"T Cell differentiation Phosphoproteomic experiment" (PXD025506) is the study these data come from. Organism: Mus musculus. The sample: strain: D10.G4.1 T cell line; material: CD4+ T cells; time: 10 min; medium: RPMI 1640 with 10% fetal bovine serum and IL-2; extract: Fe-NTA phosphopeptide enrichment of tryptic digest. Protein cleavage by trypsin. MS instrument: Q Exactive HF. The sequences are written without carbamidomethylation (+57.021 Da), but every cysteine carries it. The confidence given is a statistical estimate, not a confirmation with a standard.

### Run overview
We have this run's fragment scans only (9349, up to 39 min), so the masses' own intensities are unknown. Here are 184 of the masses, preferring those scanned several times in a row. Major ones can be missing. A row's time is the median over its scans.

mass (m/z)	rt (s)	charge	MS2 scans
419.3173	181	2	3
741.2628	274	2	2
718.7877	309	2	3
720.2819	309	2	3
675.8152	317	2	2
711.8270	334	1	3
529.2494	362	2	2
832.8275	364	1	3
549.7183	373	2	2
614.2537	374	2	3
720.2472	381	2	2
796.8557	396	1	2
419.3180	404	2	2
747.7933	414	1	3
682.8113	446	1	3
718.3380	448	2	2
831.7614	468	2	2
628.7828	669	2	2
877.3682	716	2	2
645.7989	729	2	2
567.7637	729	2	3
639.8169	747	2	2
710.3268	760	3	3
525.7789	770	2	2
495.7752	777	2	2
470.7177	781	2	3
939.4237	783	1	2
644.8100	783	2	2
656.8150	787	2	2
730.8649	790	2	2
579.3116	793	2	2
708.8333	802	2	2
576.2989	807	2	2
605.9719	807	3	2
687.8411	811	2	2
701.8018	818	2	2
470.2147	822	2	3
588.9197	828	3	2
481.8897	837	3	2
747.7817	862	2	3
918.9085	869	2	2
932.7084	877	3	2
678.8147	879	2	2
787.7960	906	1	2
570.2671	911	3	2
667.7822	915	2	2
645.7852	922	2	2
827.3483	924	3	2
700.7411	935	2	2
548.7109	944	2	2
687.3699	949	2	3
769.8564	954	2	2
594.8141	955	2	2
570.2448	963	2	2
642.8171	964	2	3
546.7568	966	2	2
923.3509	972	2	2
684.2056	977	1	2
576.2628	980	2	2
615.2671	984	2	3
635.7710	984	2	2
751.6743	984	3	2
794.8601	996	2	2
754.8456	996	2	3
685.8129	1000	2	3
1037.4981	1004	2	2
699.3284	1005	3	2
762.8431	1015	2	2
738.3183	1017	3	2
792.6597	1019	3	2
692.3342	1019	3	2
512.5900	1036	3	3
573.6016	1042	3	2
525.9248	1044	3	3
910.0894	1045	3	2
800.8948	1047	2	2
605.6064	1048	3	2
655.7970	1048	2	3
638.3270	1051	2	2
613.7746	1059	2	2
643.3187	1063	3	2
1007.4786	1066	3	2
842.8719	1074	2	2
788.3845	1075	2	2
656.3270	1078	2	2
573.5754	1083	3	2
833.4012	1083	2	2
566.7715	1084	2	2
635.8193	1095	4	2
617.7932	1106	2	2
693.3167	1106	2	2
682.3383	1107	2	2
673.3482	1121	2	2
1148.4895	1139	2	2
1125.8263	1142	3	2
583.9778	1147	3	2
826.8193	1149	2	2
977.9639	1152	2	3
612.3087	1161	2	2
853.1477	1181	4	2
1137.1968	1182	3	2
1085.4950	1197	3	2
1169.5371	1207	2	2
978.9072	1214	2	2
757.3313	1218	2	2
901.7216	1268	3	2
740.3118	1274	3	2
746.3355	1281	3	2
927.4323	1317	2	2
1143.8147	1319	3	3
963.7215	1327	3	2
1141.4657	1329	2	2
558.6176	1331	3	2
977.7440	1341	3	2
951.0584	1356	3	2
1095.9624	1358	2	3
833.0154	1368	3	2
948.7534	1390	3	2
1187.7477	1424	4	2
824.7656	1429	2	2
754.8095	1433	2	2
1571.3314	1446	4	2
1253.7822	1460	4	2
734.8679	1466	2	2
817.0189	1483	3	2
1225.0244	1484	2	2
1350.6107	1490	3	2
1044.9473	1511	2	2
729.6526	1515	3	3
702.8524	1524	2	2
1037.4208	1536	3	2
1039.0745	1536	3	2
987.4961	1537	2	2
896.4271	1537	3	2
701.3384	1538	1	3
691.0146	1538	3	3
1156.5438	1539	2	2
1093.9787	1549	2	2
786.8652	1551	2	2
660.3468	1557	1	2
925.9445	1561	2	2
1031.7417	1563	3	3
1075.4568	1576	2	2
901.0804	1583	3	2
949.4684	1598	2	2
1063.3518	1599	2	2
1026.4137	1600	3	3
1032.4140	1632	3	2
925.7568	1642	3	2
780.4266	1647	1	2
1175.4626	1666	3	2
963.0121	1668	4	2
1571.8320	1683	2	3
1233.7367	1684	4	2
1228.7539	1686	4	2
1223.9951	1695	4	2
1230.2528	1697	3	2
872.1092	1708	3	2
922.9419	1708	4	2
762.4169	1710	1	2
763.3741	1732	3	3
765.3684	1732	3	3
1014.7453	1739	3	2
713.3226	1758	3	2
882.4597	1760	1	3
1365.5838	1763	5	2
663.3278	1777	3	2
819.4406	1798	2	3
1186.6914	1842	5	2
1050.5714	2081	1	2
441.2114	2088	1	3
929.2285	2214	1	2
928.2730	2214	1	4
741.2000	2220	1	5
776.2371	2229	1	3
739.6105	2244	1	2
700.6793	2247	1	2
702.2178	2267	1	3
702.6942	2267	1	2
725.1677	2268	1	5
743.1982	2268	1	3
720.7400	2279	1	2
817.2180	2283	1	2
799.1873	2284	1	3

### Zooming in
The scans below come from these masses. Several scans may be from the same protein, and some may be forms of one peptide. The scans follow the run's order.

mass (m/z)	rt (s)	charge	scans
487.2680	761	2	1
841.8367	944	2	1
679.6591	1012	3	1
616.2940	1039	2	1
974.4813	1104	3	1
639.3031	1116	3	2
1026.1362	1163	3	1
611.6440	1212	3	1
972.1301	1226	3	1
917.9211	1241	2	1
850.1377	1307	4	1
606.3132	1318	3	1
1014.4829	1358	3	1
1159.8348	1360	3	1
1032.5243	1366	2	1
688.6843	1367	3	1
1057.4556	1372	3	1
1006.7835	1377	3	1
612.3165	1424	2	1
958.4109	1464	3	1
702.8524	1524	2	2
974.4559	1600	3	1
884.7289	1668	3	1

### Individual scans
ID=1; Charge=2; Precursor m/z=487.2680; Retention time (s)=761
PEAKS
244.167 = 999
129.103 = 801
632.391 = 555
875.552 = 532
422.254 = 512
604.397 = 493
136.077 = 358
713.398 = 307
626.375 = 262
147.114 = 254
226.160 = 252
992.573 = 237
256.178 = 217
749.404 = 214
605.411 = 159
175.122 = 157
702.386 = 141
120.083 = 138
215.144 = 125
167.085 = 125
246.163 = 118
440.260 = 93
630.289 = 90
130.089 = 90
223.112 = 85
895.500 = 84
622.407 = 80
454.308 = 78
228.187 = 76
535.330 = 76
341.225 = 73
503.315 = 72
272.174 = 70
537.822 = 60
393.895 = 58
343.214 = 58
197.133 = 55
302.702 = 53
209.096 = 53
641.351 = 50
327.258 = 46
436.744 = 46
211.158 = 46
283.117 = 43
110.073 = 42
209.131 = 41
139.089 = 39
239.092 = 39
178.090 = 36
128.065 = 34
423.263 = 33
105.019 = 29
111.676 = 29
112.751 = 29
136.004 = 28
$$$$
Annotation:
129.103: y1-18
130.089: y1-17
147.114: y1
244.167: y2
256.178: b2
422.254: b4-98
454.308: y4
632.391: b6-98
Rank 1: RVPS(ph)PLPK (98%)
From: Ubiquitin-associated domain-containing protein 1 (Ubac1, Q8VDI7)

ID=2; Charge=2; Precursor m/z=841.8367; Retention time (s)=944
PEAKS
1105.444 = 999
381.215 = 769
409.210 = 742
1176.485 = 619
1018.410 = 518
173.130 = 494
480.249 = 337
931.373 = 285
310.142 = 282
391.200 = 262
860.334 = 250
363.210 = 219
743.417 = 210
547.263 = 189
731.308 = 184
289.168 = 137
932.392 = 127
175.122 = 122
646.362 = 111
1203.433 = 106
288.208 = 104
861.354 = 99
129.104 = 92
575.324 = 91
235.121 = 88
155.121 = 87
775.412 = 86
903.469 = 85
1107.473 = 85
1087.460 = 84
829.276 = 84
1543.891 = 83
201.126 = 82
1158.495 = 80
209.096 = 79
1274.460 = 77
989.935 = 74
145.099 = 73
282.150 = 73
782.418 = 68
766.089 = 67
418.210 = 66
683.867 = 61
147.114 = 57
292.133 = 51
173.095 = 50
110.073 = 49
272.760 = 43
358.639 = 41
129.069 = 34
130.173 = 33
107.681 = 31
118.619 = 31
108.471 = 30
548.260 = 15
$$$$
Annotation:
173.130: int TV-28
175.122: y1
201.126: int TV
209.096: b2
282.150: a3
289.168: y2
292.133: b3-18
310.142: b3
381.215: a4
391.200: b4-18
409.210: b4
418.210: y3
480.249: b5
731.308: y6-98
829.276: y6
860.334: y7-98
931.373: y8-98
1018.410: y9-98
1105.444: y10-98
1176.485: y11-98
1203.433: y10
1274.460: y11
Rank 1: (pyro)-QPTVASSAES(ph)DEENR (99%)
From: DNA-binding protein SATB1 (Satb1, Q60611)

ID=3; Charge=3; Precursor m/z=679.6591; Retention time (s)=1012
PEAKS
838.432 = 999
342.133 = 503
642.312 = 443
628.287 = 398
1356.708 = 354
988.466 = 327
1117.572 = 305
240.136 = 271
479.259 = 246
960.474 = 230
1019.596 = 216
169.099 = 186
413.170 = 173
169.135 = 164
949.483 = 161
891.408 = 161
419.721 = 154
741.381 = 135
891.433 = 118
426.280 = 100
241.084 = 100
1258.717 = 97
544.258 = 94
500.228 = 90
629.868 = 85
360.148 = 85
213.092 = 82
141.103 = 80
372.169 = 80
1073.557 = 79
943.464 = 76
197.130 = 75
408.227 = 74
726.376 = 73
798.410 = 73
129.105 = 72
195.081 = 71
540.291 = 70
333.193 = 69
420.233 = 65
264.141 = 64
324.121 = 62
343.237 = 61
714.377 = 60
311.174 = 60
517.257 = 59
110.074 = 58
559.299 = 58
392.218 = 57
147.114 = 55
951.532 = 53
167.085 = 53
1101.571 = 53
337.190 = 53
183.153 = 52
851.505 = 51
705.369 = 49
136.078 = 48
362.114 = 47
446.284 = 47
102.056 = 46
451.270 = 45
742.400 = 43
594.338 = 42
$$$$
Annotation:
110.074: imm(H)
136.078: imm(Y)
147.114: y1
169.135: int PV-28
197.130: int PV
362.114: int PPS(ph)
372.169: b3
392.218: y4
419.721: y8(2+)
500.228: b4
559.299: y11-98(2+)
628.287: b5
642.312: y6
741.381: y7
838.432: y8
891.408: b8-98
988.466: b9-98
Rank 1: YAHQQPPS(ph)PLPVYSSSAK (99%)
From: Paxillin (Pxn, Q8VI36)

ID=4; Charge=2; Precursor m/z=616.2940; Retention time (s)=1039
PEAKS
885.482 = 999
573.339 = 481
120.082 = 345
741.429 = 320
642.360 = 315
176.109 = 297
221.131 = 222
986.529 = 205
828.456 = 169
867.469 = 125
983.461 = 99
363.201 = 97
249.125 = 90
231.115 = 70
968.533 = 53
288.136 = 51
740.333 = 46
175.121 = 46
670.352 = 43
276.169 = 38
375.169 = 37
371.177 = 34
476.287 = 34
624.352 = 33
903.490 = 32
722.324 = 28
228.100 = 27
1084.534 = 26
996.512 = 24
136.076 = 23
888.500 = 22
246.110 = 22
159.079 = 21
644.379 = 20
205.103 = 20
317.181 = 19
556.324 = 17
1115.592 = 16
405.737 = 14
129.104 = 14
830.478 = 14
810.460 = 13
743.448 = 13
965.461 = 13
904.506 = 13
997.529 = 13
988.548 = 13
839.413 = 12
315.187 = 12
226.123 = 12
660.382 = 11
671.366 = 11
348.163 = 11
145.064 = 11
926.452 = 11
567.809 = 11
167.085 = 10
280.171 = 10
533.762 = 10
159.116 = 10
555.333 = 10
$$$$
Annotation:
120.082: imm(F)
145.064: int GS
159.079: int TG
175.121: y1
221.131: a2
228.100: int TGS-18
231.115: b2-18
246.110: int TGS
249.125: b2
276.169: y2
288.136: b3-18
363.201: y3
375.169: b4-18
476.287: y4
555.333: y5-18
573.339: y5
642.360: y6-98
722.324: y6-18
740.333: y6
741.429: y7-98
828.456: y8-98
839.413: y7
885.482: y9-98
965.461: y9-18
983.461: y9
986.529: y10-98
Rank 1: FTGSVS(ph)PLSTR (99%)
From: Microtubule organization protein AKNA (Akna, Q80VW7)

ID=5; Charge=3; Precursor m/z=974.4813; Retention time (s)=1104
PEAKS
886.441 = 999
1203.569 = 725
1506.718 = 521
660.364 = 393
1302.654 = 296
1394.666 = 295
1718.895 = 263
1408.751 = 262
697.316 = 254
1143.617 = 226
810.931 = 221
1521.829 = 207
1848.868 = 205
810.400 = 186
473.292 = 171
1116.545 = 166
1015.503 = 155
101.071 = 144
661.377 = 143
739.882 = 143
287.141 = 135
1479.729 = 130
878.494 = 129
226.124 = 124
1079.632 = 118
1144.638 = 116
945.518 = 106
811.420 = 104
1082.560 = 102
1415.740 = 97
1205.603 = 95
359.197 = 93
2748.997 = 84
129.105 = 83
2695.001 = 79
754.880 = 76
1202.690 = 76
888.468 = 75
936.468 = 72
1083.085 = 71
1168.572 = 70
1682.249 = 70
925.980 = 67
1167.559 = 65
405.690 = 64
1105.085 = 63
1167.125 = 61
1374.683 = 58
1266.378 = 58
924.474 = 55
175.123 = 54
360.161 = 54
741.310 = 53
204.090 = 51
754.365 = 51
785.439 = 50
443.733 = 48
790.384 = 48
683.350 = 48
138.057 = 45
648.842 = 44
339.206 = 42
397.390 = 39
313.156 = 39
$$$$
Annotation:
101.071: imm(Q)
175.123: y1
313.156: int SPQ
339.206: int PQL
443.733: y8(2+)
473.292: y4
660.364: b6-98
697.316: b12(2+)
741.310: b6-17
810.400: b14(2+)
810.931: b15-98(2+)
886.441: y8
1015.503: y9
1082.560: y20(2+)
1116.545: y10
1167.559: b21(2+)
1203.569: y11
1302.654: y12
1408.751: b13-98
1415.740: y13
1506.718: b13
1521.829: b14-98
1718.895: b15
Rank 1: VPTRHS(ph)PPESPQLLVSTEPNSDAVQR (75%); alternatively VPT(ph)RHSPPESPQLLVSTEPNSDAVQR (10%); alternatively anything else (15%)
From: DENN domain-containing protein 1C (Dennd1c, Q8CFK6)

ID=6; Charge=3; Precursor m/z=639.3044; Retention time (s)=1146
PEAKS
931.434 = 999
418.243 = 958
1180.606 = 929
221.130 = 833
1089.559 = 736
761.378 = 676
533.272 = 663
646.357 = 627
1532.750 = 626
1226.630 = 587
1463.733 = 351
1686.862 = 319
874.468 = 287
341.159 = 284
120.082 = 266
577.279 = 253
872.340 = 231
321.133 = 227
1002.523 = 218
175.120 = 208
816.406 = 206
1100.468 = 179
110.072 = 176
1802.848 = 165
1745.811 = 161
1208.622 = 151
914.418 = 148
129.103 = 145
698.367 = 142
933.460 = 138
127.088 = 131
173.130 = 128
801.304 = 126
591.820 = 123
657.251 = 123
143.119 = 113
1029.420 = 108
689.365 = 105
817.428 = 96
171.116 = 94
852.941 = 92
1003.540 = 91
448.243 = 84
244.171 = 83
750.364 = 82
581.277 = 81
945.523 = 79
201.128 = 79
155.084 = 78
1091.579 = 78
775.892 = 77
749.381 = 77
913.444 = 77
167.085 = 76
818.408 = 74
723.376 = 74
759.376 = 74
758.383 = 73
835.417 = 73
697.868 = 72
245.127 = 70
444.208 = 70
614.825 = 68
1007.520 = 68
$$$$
Annotation:
110.072: imm(H)
127.088: int GP-28
143.119: a2
155.084: int GP
171.116: b2
175.120: y1
245.127: y2-17
418.243: y4
533.272: y5
646.357: y6
697.868: y14(2+)
761.378: y7
775.892: y16-98(2+)
816.406: b9-98
874.468: y8
1002.523: y10
1089.559: y11
1208.622: y12-18
1226.630: y12
1463.733: y15-98
1745.811: y17
Rank 1: LGPSS(ph)PAHSGALDLDGVSR (70%); alternatively LGPS(ph)SPAHSGALDLDGVSR (30%)
From: SH3 and PX domain-containing protein 2B (Sh3pxd2b, A2AAY5)

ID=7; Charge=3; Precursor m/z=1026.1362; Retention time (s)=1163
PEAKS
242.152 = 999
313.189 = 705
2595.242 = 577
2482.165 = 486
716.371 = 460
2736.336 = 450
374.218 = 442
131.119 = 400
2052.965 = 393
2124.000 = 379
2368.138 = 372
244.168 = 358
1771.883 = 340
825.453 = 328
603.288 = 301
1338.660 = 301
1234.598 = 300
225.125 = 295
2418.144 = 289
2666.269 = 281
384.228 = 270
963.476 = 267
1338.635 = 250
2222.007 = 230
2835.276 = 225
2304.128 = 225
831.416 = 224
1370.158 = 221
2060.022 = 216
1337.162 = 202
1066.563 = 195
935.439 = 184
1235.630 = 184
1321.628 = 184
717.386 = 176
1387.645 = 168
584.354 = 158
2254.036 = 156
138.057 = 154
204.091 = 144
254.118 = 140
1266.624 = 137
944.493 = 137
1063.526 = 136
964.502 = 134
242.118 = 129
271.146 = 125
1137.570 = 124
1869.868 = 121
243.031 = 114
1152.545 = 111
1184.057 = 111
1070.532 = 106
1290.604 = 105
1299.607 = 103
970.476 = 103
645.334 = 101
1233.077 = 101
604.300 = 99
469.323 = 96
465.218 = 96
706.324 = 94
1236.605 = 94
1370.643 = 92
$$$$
Annotation:
225.125: b2-17
242.152: b2
313.189: b3
374.218: y4
384.228: b4
603.288: y7
716.371: y8
831.416: y9
944.493: y10
1070.532: y12-98
1184.057: y25-98(2+)
1338.635: y15-98
1387.645: b28(2+)
2052.965: y22-98
2124.000: y23-98
2222.007: y23
2482.165: y26-98
2595.242: y27-98
2666.269: y28-98
2835.276: y29
Rank 1: LQAALDNEAGGRPAM(ox)EPGNGS(ph)LDLGGDAAGR (90%)
From: Heterogeneous nuclear ribonucleoprotein U (Hnrnpu, Q8VEK3)

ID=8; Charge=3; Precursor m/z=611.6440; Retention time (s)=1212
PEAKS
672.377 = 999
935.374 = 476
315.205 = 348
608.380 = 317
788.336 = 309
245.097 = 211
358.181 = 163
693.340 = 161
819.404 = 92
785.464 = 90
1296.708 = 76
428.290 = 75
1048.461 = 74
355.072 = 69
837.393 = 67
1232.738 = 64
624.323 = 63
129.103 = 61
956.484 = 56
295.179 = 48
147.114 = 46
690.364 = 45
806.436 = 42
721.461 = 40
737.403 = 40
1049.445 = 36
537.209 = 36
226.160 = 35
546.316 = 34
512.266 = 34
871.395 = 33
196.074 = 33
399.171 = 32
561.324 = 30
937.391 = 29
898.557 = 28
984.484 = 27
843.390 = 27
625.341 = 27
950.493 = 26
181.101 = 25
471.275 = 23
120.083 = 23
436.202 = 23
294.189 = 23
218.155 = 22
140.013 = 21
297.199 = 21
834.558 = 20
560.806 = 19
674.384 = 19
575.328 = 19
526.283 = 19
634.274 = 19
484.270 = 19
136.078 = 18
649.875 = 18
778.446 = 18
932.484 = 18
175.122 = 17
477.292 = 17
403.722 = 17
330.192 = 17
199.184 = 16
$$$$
Annotation:
129.103: y1-18
147.114: y1
218.155: y2
245.097: int PM(ox)
315.205: y3
358.181: int LPM(ox)
399.171: int PPGM(ox)
428.290: y4
537.209: b5
575.328: y5
608.380: y6-64
624.323: int PKPPGM(ox)
625.341: int PPGM(ox)IL
672.377: y6
690.364: b8-98
721.461: y7-64
785.464: y7
788.336: b8
837.393: b9-98
898.557: y8
935.374: b9
950.493: b10-98
1048.461: b10
1296.708: y12
Rank 1: GSS(ph)PKPPGM(ox)ILPM(ox)IPAK (85%); alternatively GS(ph)SPKPPGM(ox)ILPM(ox)IPAK (15%)
From: SH3 and PX domain-containing protein 2B (Sh3pxd2b, A2AAY5)

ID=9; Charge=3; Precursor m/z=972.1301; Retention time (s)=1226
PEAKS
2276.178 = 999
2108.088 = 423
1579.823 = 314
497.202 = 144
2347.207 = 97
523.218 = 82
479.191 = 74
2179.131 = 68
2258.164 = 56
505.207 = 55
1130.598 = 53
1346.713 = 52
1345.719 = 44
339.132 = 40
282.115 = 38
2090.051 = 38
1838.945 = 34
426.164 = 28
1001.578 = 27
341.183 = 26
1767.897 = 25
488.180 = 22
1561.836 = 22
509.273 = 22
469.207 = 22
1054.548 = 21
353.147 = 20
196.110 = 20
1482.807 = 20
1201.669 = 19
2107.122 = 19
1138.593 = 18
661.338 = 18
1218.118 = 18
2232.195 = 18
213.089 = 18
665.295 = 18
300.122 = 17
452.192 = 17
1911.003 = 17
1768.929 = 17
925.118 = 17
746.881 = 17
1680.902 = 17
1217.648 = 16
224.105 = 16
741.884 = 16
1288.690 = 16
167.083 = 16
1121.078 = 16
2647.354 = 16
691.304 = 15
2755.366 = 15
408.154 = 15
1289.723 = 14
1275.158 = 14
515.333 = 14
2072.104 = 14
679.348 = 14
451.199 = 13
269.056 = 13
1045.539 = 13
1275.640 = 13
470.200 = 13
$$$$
Annotation:
213.089: int PD
269.056: b2
300.122: int PDS
341.183: int APTA
470.200: b5-98
509.273: int PAPTAA
515.333: y4
741.884: y14(2+)
1001.578: y9
1045.539: y21-18(2+)
1054.548: y21(2+)
1138.593: y23(2+)
1201.669: y11
1217.648: y25(2+)
1275.158: y26(2+)
1288.690: y12
1345.719: y13
1346.713: y13 13C
1561.836: y15-18
1579.823: y15
1680.902: y16
1767.897: y17
1838.945: y18
2090.051: y21-18
2108.088: y21
2179.131: y22
2258.164: y23-18
2276.178: y23
2347.207: y24
Rank 1: TS(ph)PDSAPAPTAASTPHGSAESTANLLLNR (90%); alternatively T(ph)SPDSAPAPTAASTPHGSAESTANLLLNR (5%)
From: Microtubule organization protein AKNA (Akna, Q80VW7)

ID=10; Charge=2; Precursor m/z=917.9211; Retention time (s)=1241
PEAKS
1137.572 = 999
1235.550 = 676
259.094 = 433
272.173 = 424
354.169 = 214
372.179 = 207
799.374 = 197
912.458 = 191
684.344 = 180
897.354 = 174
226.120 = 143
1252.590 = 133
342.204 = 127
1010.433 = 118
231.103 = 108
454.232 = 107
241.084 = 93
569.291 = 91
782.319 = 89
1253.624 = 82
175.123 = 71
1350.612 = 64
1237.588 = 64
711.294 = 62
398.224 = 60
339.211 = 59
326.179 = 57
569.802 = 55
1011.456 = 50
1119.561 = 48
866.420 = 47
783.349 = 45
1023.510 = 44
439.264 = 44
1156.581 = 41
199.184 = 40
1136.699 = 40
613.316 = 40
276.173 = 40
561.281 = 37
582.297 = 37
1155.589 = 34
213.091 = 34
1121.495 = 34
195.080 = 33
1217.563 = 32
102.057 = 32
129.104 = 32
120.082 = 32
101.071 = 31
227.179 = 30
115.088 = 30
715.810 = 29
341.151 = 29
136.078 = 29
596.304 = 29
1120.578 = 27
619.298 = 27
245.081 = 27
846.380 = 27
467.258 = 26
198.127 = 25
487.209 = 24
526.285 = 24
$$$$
Annotation:
101.071: imm(Q)
102.057: a1
198.127: int PQ-28
226.120: int PQ
227.179: int LL
241.084: b2-18
259.094: b2
272.173: y2
341.151: int DPQ
342.204: int LLD
354.169: b3-18
372.179: b3
454.232: int LDPQ
569.291: y11-98(2+)
684.344: y7-98
782.319: y7
799.374: y8-98
897.354: y8
912.458: y9-98
1010.433: y9
1137.572: y11-98
1235.550: y11
1252.590: y12-98
Rank 1: EELLDPQLDASQGS(ph)PR (99%)
From: Microtubule organization protein AKNA (Akna, Q80VW7)

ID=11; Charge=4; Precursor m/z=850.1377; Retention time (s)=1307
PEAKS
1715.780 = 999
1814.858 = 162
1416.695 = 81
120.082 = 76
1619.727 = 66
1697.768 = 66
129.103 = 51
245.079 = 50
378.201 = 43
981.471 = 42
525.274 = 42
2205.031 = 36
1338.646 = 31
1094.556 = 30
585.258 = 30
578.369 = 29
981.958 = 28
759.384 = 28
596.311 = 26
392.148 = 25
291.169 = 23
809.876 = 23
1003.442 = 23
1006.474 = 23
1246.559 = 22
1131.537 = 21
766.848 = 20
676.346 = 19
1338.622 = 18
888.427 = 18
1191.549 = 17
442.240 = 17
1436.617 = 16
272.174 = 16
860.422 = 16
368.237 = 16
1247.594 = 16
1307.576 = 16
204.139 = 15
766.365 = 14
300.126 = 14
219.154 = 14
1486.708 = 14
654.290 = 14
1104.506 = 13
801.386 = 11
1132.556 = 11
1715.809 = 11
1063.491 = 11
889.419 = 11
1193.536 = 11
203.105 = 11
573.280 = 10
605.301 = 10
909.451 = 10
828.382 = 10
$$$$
Annotation:
120.082: imm(F)
129.103: y1-18
204.139: y2
245.079: int ED
291.169: y3
368.237: b4-98
378.201: y4
392.148: int DEF
525.274: y5
578.369: b6-98
585.258: int PSDGLD
596.311: y6
605.301: b12-98(2+)
654.290: b12(2+)
676.346: b6
759.384: b7-18
766.365: y14(2+)
809.876: y15(2+)
888.427: y8
981.471: y18(2+)
1003.442: y9
1006.474: b9
1063.491: b10
1094.556: b11-98
1131.537: y10
1246.559: y11
1307.576: b12
1338.622: b13-98
1416.695: y13
1436.617: b13
1697.768: y16-18
1715.780: y16
1814.858: y17
Rank 1: VKAS(ph)PITNDGEDEFVPSDGLDKDEYAFSSGK (98%)
From: DNA topoisomerase 2-beta (Top2b, Q64511)

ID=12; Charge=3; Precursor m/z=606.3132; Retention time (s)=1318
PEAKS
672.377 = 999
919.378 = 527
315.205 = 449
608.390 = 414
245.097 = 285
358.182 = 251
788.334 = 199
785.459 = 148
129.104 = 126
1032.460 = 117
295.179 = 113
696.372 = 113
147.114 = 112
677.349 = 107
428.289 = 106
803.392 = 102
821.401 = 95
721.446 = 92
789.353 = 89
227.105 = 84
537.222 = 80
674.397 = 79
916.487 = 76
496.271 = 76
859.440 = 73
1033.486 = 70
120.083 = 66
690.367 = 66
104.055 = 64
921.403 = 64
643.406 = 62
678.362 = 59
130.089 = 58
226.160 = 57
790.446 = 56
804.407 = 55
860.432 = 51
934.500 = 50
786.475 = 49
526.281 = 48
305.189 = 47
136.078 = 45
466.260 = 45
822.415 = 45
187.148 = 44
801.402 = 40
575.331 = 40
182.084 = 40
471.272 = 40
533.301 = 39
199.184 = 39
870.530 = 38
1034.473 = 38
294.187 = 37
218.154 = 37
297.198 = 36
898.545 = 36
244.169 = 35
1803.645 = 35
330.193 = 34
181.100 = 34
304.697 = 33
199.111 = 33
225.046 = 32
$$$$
Against scan 8, this peptide measures about 15.99 Da lighter. Shared peaks include that scan's y1, y2, y3, y4, y5, y6, y7 and y8. Moved by the same mass: scan 8's b9 to 919.378, b10 to 1032.460.
Annotation:
104.055: imm(M)
129.104: y1-18
130.089: y1-17
147.114: y1
218.154: y2
245.097: int PM(ox)
315.205: y3
358.182: int LPM(ox)
428.289: y4
575.331: y5
672.377: y6
690.367: b8-98
785.459: y7
788.334: b8
821.401: b9-98
898.545: y8
919.378: b9
1032.460: b10
Rank 1: GSS(ph)PKPPGMILPM(ox)IPAK (80%); alternatively GS(ph)SPKPPGMILPM(ox)IPAK (15%)
From: SH3 and PX domain-containing protein 2B (Sh3pxd2b, A2AAY5)

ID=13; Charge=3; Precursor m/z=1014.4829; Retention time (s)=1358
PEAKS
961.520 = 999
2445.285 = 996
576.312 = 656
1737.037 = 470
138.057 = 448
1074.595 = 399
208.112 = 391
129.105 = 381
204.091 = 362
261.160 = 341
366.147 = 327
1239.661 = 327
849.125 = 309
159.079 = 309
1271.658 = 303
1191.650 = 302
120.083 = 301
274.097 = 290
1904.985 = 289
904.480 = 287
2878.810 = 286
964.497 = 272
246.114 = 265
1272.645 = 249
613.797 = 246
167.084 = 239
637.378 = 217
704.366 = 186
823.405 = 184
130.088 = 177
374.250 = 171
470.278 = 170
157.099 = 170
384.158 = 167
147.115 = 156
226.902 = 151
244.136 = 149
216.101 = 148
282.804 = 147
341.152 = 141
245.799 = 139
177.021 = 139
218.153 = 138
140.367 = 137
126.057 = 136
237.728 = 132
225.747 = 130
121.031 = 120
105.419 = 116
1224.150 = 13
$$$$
Annotation:
129.105: y1-18
130.088: y1-17
147.115: y1
159.079: b2
244.136: y2-17
246.114: b3
261.160: y2
374.250: y3
576.312: y5
704.366: y6
823.405: b10-98
904.480: y8
961.520: y9
1074.595: y10
1239.661: y25-64(2+)
1271.658: y25(2+)
2445.285: y24
Rank 1: TGSSS(ph)PPGGLSKPGSQLDSM(ox)LGSLQSDLNK (70%); alternatively TGSS(ph)SPPGGLSKPGSQLDSM(ox)LGSLQSDLNK (10%); alternatively TGS(ph)SSPPGGLSKPGSQLDSM(ox)LGSLQSDLNK (5%); alternatively anything else (15%)
From: Paxillin (Pxn, Q8VI36)

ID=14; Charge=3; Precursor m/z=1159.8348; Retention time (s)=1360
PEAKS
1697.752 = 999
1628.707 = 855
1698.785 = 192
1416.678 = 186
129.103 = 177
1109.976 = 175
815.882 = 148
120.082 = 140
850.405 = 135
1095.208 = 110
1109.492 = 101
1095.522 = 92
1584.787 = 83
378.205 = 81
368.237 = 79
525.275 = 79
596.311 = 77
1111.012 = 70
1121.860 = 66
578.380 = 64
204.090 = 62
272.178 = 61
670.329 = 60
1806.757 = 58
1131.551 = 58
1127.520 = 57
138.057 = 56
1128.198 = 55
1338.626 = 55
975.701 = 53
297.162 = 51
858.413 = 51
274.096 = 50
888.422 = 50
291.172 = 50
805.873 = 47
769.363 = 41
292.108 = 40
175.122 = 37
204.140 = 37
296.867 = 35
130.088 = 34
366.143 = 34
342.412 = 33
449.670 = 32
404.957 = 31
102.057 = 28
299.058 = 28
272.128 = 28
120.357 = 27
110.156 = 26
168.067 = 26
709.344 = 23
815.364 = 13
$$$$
Compared with scan 11, this peptide measures about 79.96 Da heavier. Shared peaks include that scan's y2, y3, y4, y5, y6, y8, y10 and y13.
Annotation:
102.057: imm(E)
120.082: imm(F)
129.103: y1-18
130.088: y1-17
204.140: y2
291.172: y3
368.237: b4-98
378.205: y4
525.275: y5
578.380: b6-98
596.311: y6
888.422: y8
1131.551: y10
1338.626: b13-98
1416.678: y13
1584.787: b15-98
1628.707: b29-18(2+)
Rank 1: VKAS(ph)PITNDGEDEFVPS(ph)DGLDKDEYAFSSGK (65%); alternatively VKAS(ph)PIT(ph)NDGEDEFVPSDGLDKDEYAFSSGK (20%)
From: DNA topoisomerase 2-beta (Top2b, Q64511)

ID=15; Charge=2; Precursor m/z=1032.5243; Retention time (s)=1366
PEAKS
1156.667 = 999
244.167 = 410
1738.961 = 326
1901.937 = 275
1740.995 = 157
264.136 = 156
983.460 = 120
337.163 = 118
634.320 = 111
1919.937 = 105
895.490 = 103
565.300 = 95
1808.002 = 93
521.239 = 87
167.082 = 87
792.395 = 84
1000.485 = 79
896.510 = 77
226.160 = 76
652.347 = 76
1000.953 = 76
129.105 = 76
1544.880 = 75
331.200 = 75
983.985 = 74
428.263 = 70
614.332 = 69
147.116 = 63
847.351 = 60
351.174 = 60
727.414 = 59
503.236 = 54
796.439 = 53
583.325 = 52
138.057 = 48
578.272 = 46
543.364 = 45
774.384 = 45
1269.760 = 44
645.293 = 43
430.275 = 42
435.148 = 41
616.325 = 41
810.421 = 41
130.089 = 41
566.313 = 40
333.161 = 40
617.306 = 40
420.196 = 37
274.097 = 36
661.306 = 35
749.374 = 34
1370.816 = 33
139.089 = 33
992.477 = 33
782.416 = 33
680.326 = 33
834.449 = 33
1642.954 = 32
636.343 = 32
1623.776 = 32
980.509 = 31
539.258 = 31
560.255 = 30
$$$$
Annotation:
129.105: y1-18
130.089: y1-17
147.116: y1
226.160: y2-18
244.167: y2
430.275: y4
543.364: y5
810.421: b9-98
1156.667: y11
1269.760: y12
1370.816: y13
1544.880: y15
1738.961: y17
1808.002: y18-98
Rank 1: ASS(ph)PPSSTIPSTSLQLSVPK (80%); alternatively AS(ph)SPPSSTIPSTSLQLSVPK (10%)
From: Zinc finger protein 280C (Znf280c, Q6P3Y5)

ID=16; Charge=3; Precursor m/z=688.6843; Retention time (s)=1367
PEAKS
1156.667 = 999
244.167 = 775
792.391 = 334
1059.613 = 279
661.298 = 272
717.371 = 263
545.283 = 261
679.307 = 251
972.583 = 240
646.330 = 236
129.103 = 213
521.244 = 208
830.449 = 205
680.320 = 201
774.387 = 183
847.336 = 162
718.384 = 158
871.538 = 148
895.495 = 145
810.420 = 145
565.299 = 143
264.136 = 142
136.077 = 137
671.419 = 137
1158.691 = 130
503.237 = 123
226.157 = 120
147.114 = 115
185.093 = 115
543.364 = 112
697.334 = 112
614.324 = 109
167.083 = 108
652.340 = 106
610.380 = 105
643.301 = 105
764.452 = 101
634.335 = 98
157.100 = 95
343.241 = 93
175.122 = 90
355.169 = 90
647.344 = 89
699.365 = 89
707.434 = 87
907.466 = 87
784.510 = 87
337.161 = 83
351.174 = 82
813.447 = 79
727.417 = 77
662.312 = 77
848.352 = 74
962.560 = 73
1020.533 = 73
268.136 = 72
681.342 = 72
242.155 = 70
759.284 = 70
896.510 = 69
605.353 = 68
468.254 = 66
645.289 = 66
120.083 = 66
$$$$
Annotation:
129.103: y1-18
147.114: y1
226.157: y2-18
244.167: y2
343.241: y3
614.324: int PSTSLQ
671.419: y6
871.538: y8
907.466: b10-98
972.583: y9
1059.613: y10
1156.667: y11
Rank 1: ASS(ph)PPSSTIPSTSLQLSVPK (45%); alternatively AS(ph)SPPSSTIPSTSLQLSVPK (15%); alternatively ASSPPSS(ph)TIPSTSLQLSVPK (10%); alternatively ASSPPS(ph)STIPSTSLQLSVPK (10%); alternatively anything else (20%)
From: Zinc finger protein 280C (Znf280c, Q6P3Y5), if the peptide is right

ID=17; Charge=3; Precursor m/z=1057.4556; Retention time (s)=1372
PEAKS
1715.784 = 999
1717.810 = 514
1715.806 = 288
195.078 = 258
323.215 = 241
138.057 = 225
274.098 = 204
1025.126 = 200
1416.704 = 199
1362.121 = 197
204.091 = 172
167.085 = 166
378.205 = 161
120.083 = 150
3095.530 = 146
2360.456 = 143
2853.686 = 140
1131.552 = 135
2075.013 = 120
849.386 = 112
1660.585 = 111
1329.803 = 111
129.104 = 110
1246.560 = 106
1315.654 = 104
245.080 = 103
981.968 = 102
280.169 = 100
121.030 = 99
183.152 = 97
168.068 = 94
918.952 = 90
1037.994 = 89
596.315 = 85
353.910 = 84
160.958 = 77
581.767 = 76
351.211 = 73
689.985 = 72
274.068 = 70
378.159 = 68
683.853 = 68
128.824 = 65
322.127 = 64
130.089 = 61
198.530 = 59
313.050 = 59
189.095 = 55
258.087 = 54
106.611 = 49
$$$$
Compared with scan 11, the neutral mass is about 227.18 Da lighter. Recurring here: scan 11's y4, y6, y10 and y16.
Annotation:
120.083: imm(F)
129.104: y1-18
130.089: y1-17
351.211: b4-98
378.205: y4
596.315: y6
1131.552: y10
1715.806: y16
Rank 1: AS(ph)PITNDGEDEFVPSDGLDKDEYAFSSGK (55%); alternatively anything else (45%)
From: DNA topoisomerase 2-beta (Top2b, Q64511), if the peptide is right

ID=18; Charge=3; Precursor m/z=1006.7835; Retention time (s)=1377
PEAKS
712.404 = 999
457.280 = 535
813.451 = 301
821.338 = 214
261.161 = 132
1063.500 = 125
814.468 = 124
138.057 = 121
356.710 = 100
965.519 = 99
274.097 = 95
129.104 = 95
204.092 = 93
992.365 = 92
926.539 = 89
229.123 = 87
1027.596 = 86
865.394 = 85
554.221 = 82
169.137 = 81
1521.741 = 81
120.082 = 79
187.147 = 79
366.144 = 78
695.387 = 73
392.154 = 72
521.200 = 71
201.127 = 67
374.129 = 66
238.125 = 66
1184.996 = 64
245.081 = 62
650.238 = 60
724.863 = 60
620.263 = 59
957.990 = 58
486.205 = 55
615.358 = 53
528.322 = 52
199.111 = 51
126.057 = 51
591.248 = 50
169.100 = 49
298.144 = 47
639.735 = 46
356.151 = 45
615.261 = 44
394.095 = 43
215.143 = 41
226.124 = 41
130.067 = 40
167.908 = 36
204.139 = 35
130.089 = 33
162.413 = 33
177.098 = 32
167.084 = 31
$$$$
Annotation:
120.082: imm(F)
129.104: y1-18
130.089: y1-17
169.100: int PA
187.147: int TL-28
199.111: int TP
201.127: a2
215.143: int TL
229.123: b2
245.081: int DE
261.161: y2
298.144: int PAE
356.710: y7(2+)
457.280: y4
528.322: y5
615.358: y6
620.263: b5
695.387: y7-17
712.404: y7
813.451: y8
926.539: y9
1027.596: y10
Rank 1: VEFDEEFSGT(ph)PAEGTGEETLTPSAPVNK (50%); alternatively VEFDEEFSGTPAEGT(ph)GEETLTPSAPVNK (20%); alternatively VEFDEEFS(ph)GTPAEGTGEETLTPSAPVNK (20%); alternatively anything else (10%)
From: DNA topoisomerase 2-beta (Top2b, Q64511)

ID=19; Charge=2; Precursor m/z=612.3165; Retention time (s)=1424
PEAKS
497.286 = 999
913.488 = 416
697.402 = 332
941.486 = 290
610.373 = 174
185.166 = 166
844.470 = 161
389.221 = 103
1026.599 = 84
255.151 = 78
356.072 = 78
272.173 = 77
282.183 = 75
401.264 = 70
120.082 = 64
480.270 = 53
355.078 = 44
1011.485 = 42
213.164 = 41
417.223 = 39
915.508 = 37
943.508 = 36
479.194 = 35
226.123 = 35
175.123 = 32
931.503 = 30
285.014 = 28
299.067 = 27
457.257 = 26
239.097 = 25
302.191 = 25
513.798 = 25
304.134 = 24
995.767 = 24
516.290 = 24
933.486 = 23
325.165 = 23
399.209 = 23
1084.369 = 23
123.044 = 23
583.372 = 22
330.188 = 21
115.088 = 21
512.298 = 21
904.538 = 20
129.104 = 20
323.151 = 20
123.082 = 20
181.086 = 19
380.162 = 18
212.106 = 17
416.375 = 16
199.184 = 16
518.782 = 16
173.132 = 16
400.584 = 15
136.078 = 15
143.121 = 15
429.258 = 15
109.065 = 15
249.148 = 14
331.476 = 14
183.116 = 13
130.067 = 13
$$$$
Annotation:
120.082: imm(F)
175.123: y1
185.166: a2
213.164: b2
255.151: y2-17
272.173: y2
282.183: b3-98
380.162: b3
429.258: b4-98
457.257: y8-98(2+)
497.286: y4
513.798: y9-98(2+)
516.290: b5-98
610.373: y5
697.402: y6
844.470: y7
913.488: y8-98
1011.485: y8
1026.599: y9-98
Rank 1: VLS(ph)FSIPQPR (99%)
From: Microtubule organization protein AKNA (Akna, Q80VW7)

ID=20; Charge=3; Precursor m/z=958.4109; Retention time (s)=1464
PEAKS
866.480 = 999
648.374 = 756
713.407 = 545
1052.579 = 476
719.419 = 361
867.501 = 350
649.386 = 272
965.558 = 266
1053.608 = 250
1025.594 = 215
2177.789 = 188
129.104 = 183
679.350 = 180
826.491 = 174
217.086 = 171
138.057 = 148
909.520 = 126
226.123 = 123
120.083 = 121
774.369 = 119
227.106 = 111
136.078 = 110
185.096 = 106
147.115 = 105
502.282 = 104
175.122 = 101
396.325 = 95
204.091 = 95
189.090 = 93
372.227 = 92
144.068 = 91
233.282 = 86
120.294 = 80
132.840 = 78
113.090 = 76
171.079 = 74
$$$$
Annotation:
120.083: imm(F)
129.104: y1-18
147.115: y1
185.096: int PS
189.090: a2
217.086: b2
648.374: y6
719.419: y7
866.480: y8
965.558: y9
1052.579: y10
Rank 1: SEDDS(ph)AKFDSNEEDTASVFAPSFGLK (45%); alternatively SEDDSAKFDS(ph)NEEDTASVFAPSFGLK (30%); alternatively SEDDSAKFDSNEEDT(ph)ASVFAPSFGLK (10%); alternatively anything else (15%)
From: DNA topoisomerase 2-beta (Top2b, Q64511)

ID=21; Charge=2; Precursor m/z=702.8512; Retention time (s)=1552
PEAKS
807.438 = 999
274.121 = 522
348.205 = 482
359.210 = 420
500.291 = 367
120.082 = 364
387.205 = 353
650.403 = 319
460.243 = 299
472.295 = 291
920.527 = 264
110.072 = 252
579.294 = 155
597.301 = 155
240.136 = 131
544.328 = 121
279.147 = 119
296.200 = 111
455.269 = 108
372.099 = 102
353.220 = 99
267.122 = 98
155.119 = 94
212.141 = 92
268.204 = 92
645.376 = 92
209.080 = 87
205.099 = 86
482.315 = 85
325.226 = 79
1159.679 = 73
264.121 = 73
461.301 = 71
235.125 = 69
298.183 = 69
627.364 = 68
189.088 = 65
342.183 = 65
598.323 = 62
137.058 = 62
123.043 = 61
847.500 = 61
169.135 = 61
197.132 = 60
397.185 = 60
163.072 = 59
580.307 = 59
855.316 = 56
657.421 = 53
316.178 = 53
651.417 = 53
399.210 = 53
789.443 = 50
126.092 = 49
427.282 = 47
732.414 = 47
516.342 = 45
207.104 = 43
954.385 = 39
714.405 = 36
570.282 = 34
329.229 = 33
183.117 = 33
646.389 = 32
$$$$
Annotation:
110.072: imm(H)
120.082: imm(F)
163.072: y2
189.088: int TS
205.099: b2
264.121: y3
274.121: b3-98
348.205: int PIH
372.099: b3
387.205: b4-98
460.243: y5
500.291: b5-98
544.328: int PIHPV
579.294: y6-18
597.301: y6
645.376: int PIHPVT
807.438: y8
847.500: b8-98
920.527: y9
Rank 1: FGS(ph)LLPIHPVTSG (99%)
From: Serine/threonine-protein phosphatase 2A activator (Ptpa, P58389)

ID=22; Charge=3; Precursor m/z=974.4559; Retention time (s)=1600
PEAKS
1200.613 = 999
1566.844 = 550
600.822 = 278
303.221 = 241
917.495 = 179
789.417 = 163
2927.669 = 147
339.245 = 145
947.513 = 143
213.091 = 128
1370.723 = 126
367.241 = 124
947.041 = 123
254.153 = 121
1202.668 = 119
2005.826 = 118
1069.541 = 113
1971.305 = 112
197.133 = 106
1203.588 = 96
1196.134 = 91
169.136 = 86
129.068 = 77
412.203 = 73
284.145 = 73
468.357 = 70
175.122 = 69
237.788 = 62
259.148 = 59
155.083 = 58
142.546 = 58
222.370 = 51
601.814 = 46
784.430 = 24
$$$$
Annotation:
129.068: b2
175.122: y1
254.153: int PVG
303.221: y2
367.241: int IPVG
412.203: int PWQ
789.417: y6
1200.613: y9
1370.723: y11
1566.844: y13
Rank 1: GAAS(ph)ESCSSLPDIPVGLPWQLEEDKR (20%); alternatively GAASES(ph)CSSLPDIPVGLPWQLEEDKR (15%); alternatively GAASESCSS(ph)LPDIPVGLPWQLEEDKR (15%); alternatively GAASESCS(ph)SLPDIPVGLPWQLEEDKR (10%); alternatively anything else (40%)
From: DENN domain-containing protein 1C (Dennd1c, Q8CFK6), if the peptide is right

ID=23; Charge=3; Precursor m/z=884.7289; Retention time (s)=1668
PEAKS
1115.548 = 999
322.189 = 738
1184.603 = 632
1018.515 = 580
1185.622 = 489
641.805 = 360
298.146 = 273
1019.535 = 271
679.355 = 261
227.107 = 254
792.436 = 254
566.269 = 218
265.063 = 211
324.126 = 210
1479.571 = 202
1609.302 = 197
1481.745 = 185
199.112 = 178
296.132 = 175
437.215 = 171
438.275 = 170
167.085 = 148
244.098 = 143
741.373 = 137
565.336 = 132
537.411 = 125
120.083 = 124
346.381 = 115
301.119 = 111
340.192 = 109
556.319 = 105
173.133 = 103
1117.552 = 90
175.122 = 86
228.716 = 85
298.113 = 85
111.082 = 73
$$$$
Annotation:
120.083: imm(F)
175.122: y1
244.098: b2
301.119: b3
322.189: y2
437.215: y3
566.269: y4
641.805: y10(2+)
679.355: y5
741.373: y13-98(2+)
792.436: y6
1018.515: y8
1184.603: y10-98
1481.745: y13-98
Rank 1: DQGWGNSQSLPEAPS(ph)PELLEDFR (90%)
From: Microtubule organization protein AKNA (Akna, Q80VW7)

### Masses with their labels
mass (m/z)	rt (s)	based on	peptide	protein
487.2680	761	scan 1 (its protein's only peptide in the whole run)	RVPS(ph)PLPK	Ubac1 (rests on one peptide)
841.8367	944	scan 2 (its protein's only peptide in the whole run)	(pyro)-QPTVASSAES(ph)DEENR	Satb1 (rests on one peptide)
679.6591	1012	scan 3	YAHQQPPS(ph)PLPVYSSSAK	Pxn
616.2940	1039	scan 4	FTGSVS(ph)PLSTR	Akna
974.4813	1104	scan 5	VPTRHS(ph)PPESPQLLVSTEPNSDAVQR (site uncertain)	Dennd1c
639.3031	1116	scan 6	LGPSS(ph)PAHSGALDLDGVSR (site uncertain)	Sh3pxd2b
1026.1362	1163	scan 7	LQAALDNEAGGRPAM(ox)EPGNGS(ph)LDLGGDAAGR	Hnrnpu
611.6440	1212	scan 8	GSS(ph)PKPPGM(ox)ILPM(ox)IPAK (site uncertain)	Sh3pxd2b
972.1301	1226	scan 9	TS(ph)PDSAPAPTAASTPHGSAESTANLLLNR (site uncertain)	Akna
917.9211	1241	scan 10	EELLDPQLDASQGS(ph)PR	Akna
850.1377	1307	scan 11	VKAS(ph)PITNDGEDEFVPSDGLDKDEYAFSSGK	Top2b
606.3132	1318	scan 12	GSS(ph)PKPPGMILPM(ox)IPAK (site uncertain)	Sh3pxd2b
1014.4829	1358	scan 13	TGSSS(ph)PPGGLSKPGSQLDSM(ox)LGSLQSDLNK (site uncertain)	Pxn
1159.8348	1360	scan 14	VKAS(ph)PITNDGEDEFVPS(ph)DGLDKDEYAFSSGK (site uncertain)	Top2b
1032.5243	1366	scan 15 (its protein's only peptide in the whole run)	ASS(ph)PPSSTIPSTSLQLSVPK (site uncertain)	Znf280c (rests on one peptide)
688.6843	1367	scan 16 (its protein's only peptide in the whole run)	ASS(ph)PPSSTIPSTSLQLSVPK (only a guess)	Znf280c, if the peptide is right (rests on one peptide)
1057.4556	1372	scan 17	AS(ph)PITNDGEDEFVPSDGLDKDEYAFSSGK (uncertain)	Top2b, if the peptide is right
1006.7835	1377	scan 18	VEFDEEFSGT(ph)PAEGTGEETLTPSAPVNK (site uncertain)	Top2b
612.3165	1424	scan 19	VLS(ph)FSIPQPR	Akna
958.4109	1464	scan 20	SEDDS(ph)AKFDSNEEDTASVFAPSFGLK (site uncertain)	Top2b
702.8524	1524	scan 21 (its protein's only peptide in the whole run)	FGS(ph)LLPIHPVTSG	Ptpa (rests on one peptide)
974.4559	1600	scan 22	GAAS(ph)ESCSSLPDIPVGLPWQLEEDKR (only a guess)	Dennd1c, if the peptide is right
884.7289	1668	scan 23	DQGWGNSQSLPEAPS(ph)PELLEDFR	Akna

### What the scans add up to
- Scans 3 and 13: 2 peptides of Paxillin (Pxn, Q8VI36). These scans cover residues 76-93 and 318-347 of its 591 residues.
- Scans 4, 9, 10, 19 and 23: 5 peptides of Microtubule organization protein AKNA (Akna, Q80VW7). These scans cover residues 37-59, 297-307, 483-492, 604-619 and 1015-1043 of its 1404 residues.
- Scans 6, 8 and 12: 2 peptides of SH3 and PX domain-containing protein 2B (Sh3pxd2b, A2AAY5). These scans cover residues 287-305 and 549-565 of its 908 residues.
- Scans 11, 14, 18 and 20: 3 peptides of DNA topoisomerase 2-beta (Top2b, Q64511). These scans cover residues 1260-1287, 1384-1414 and 1444-1469 of its 1612 residues. Scan 17 may belong here too.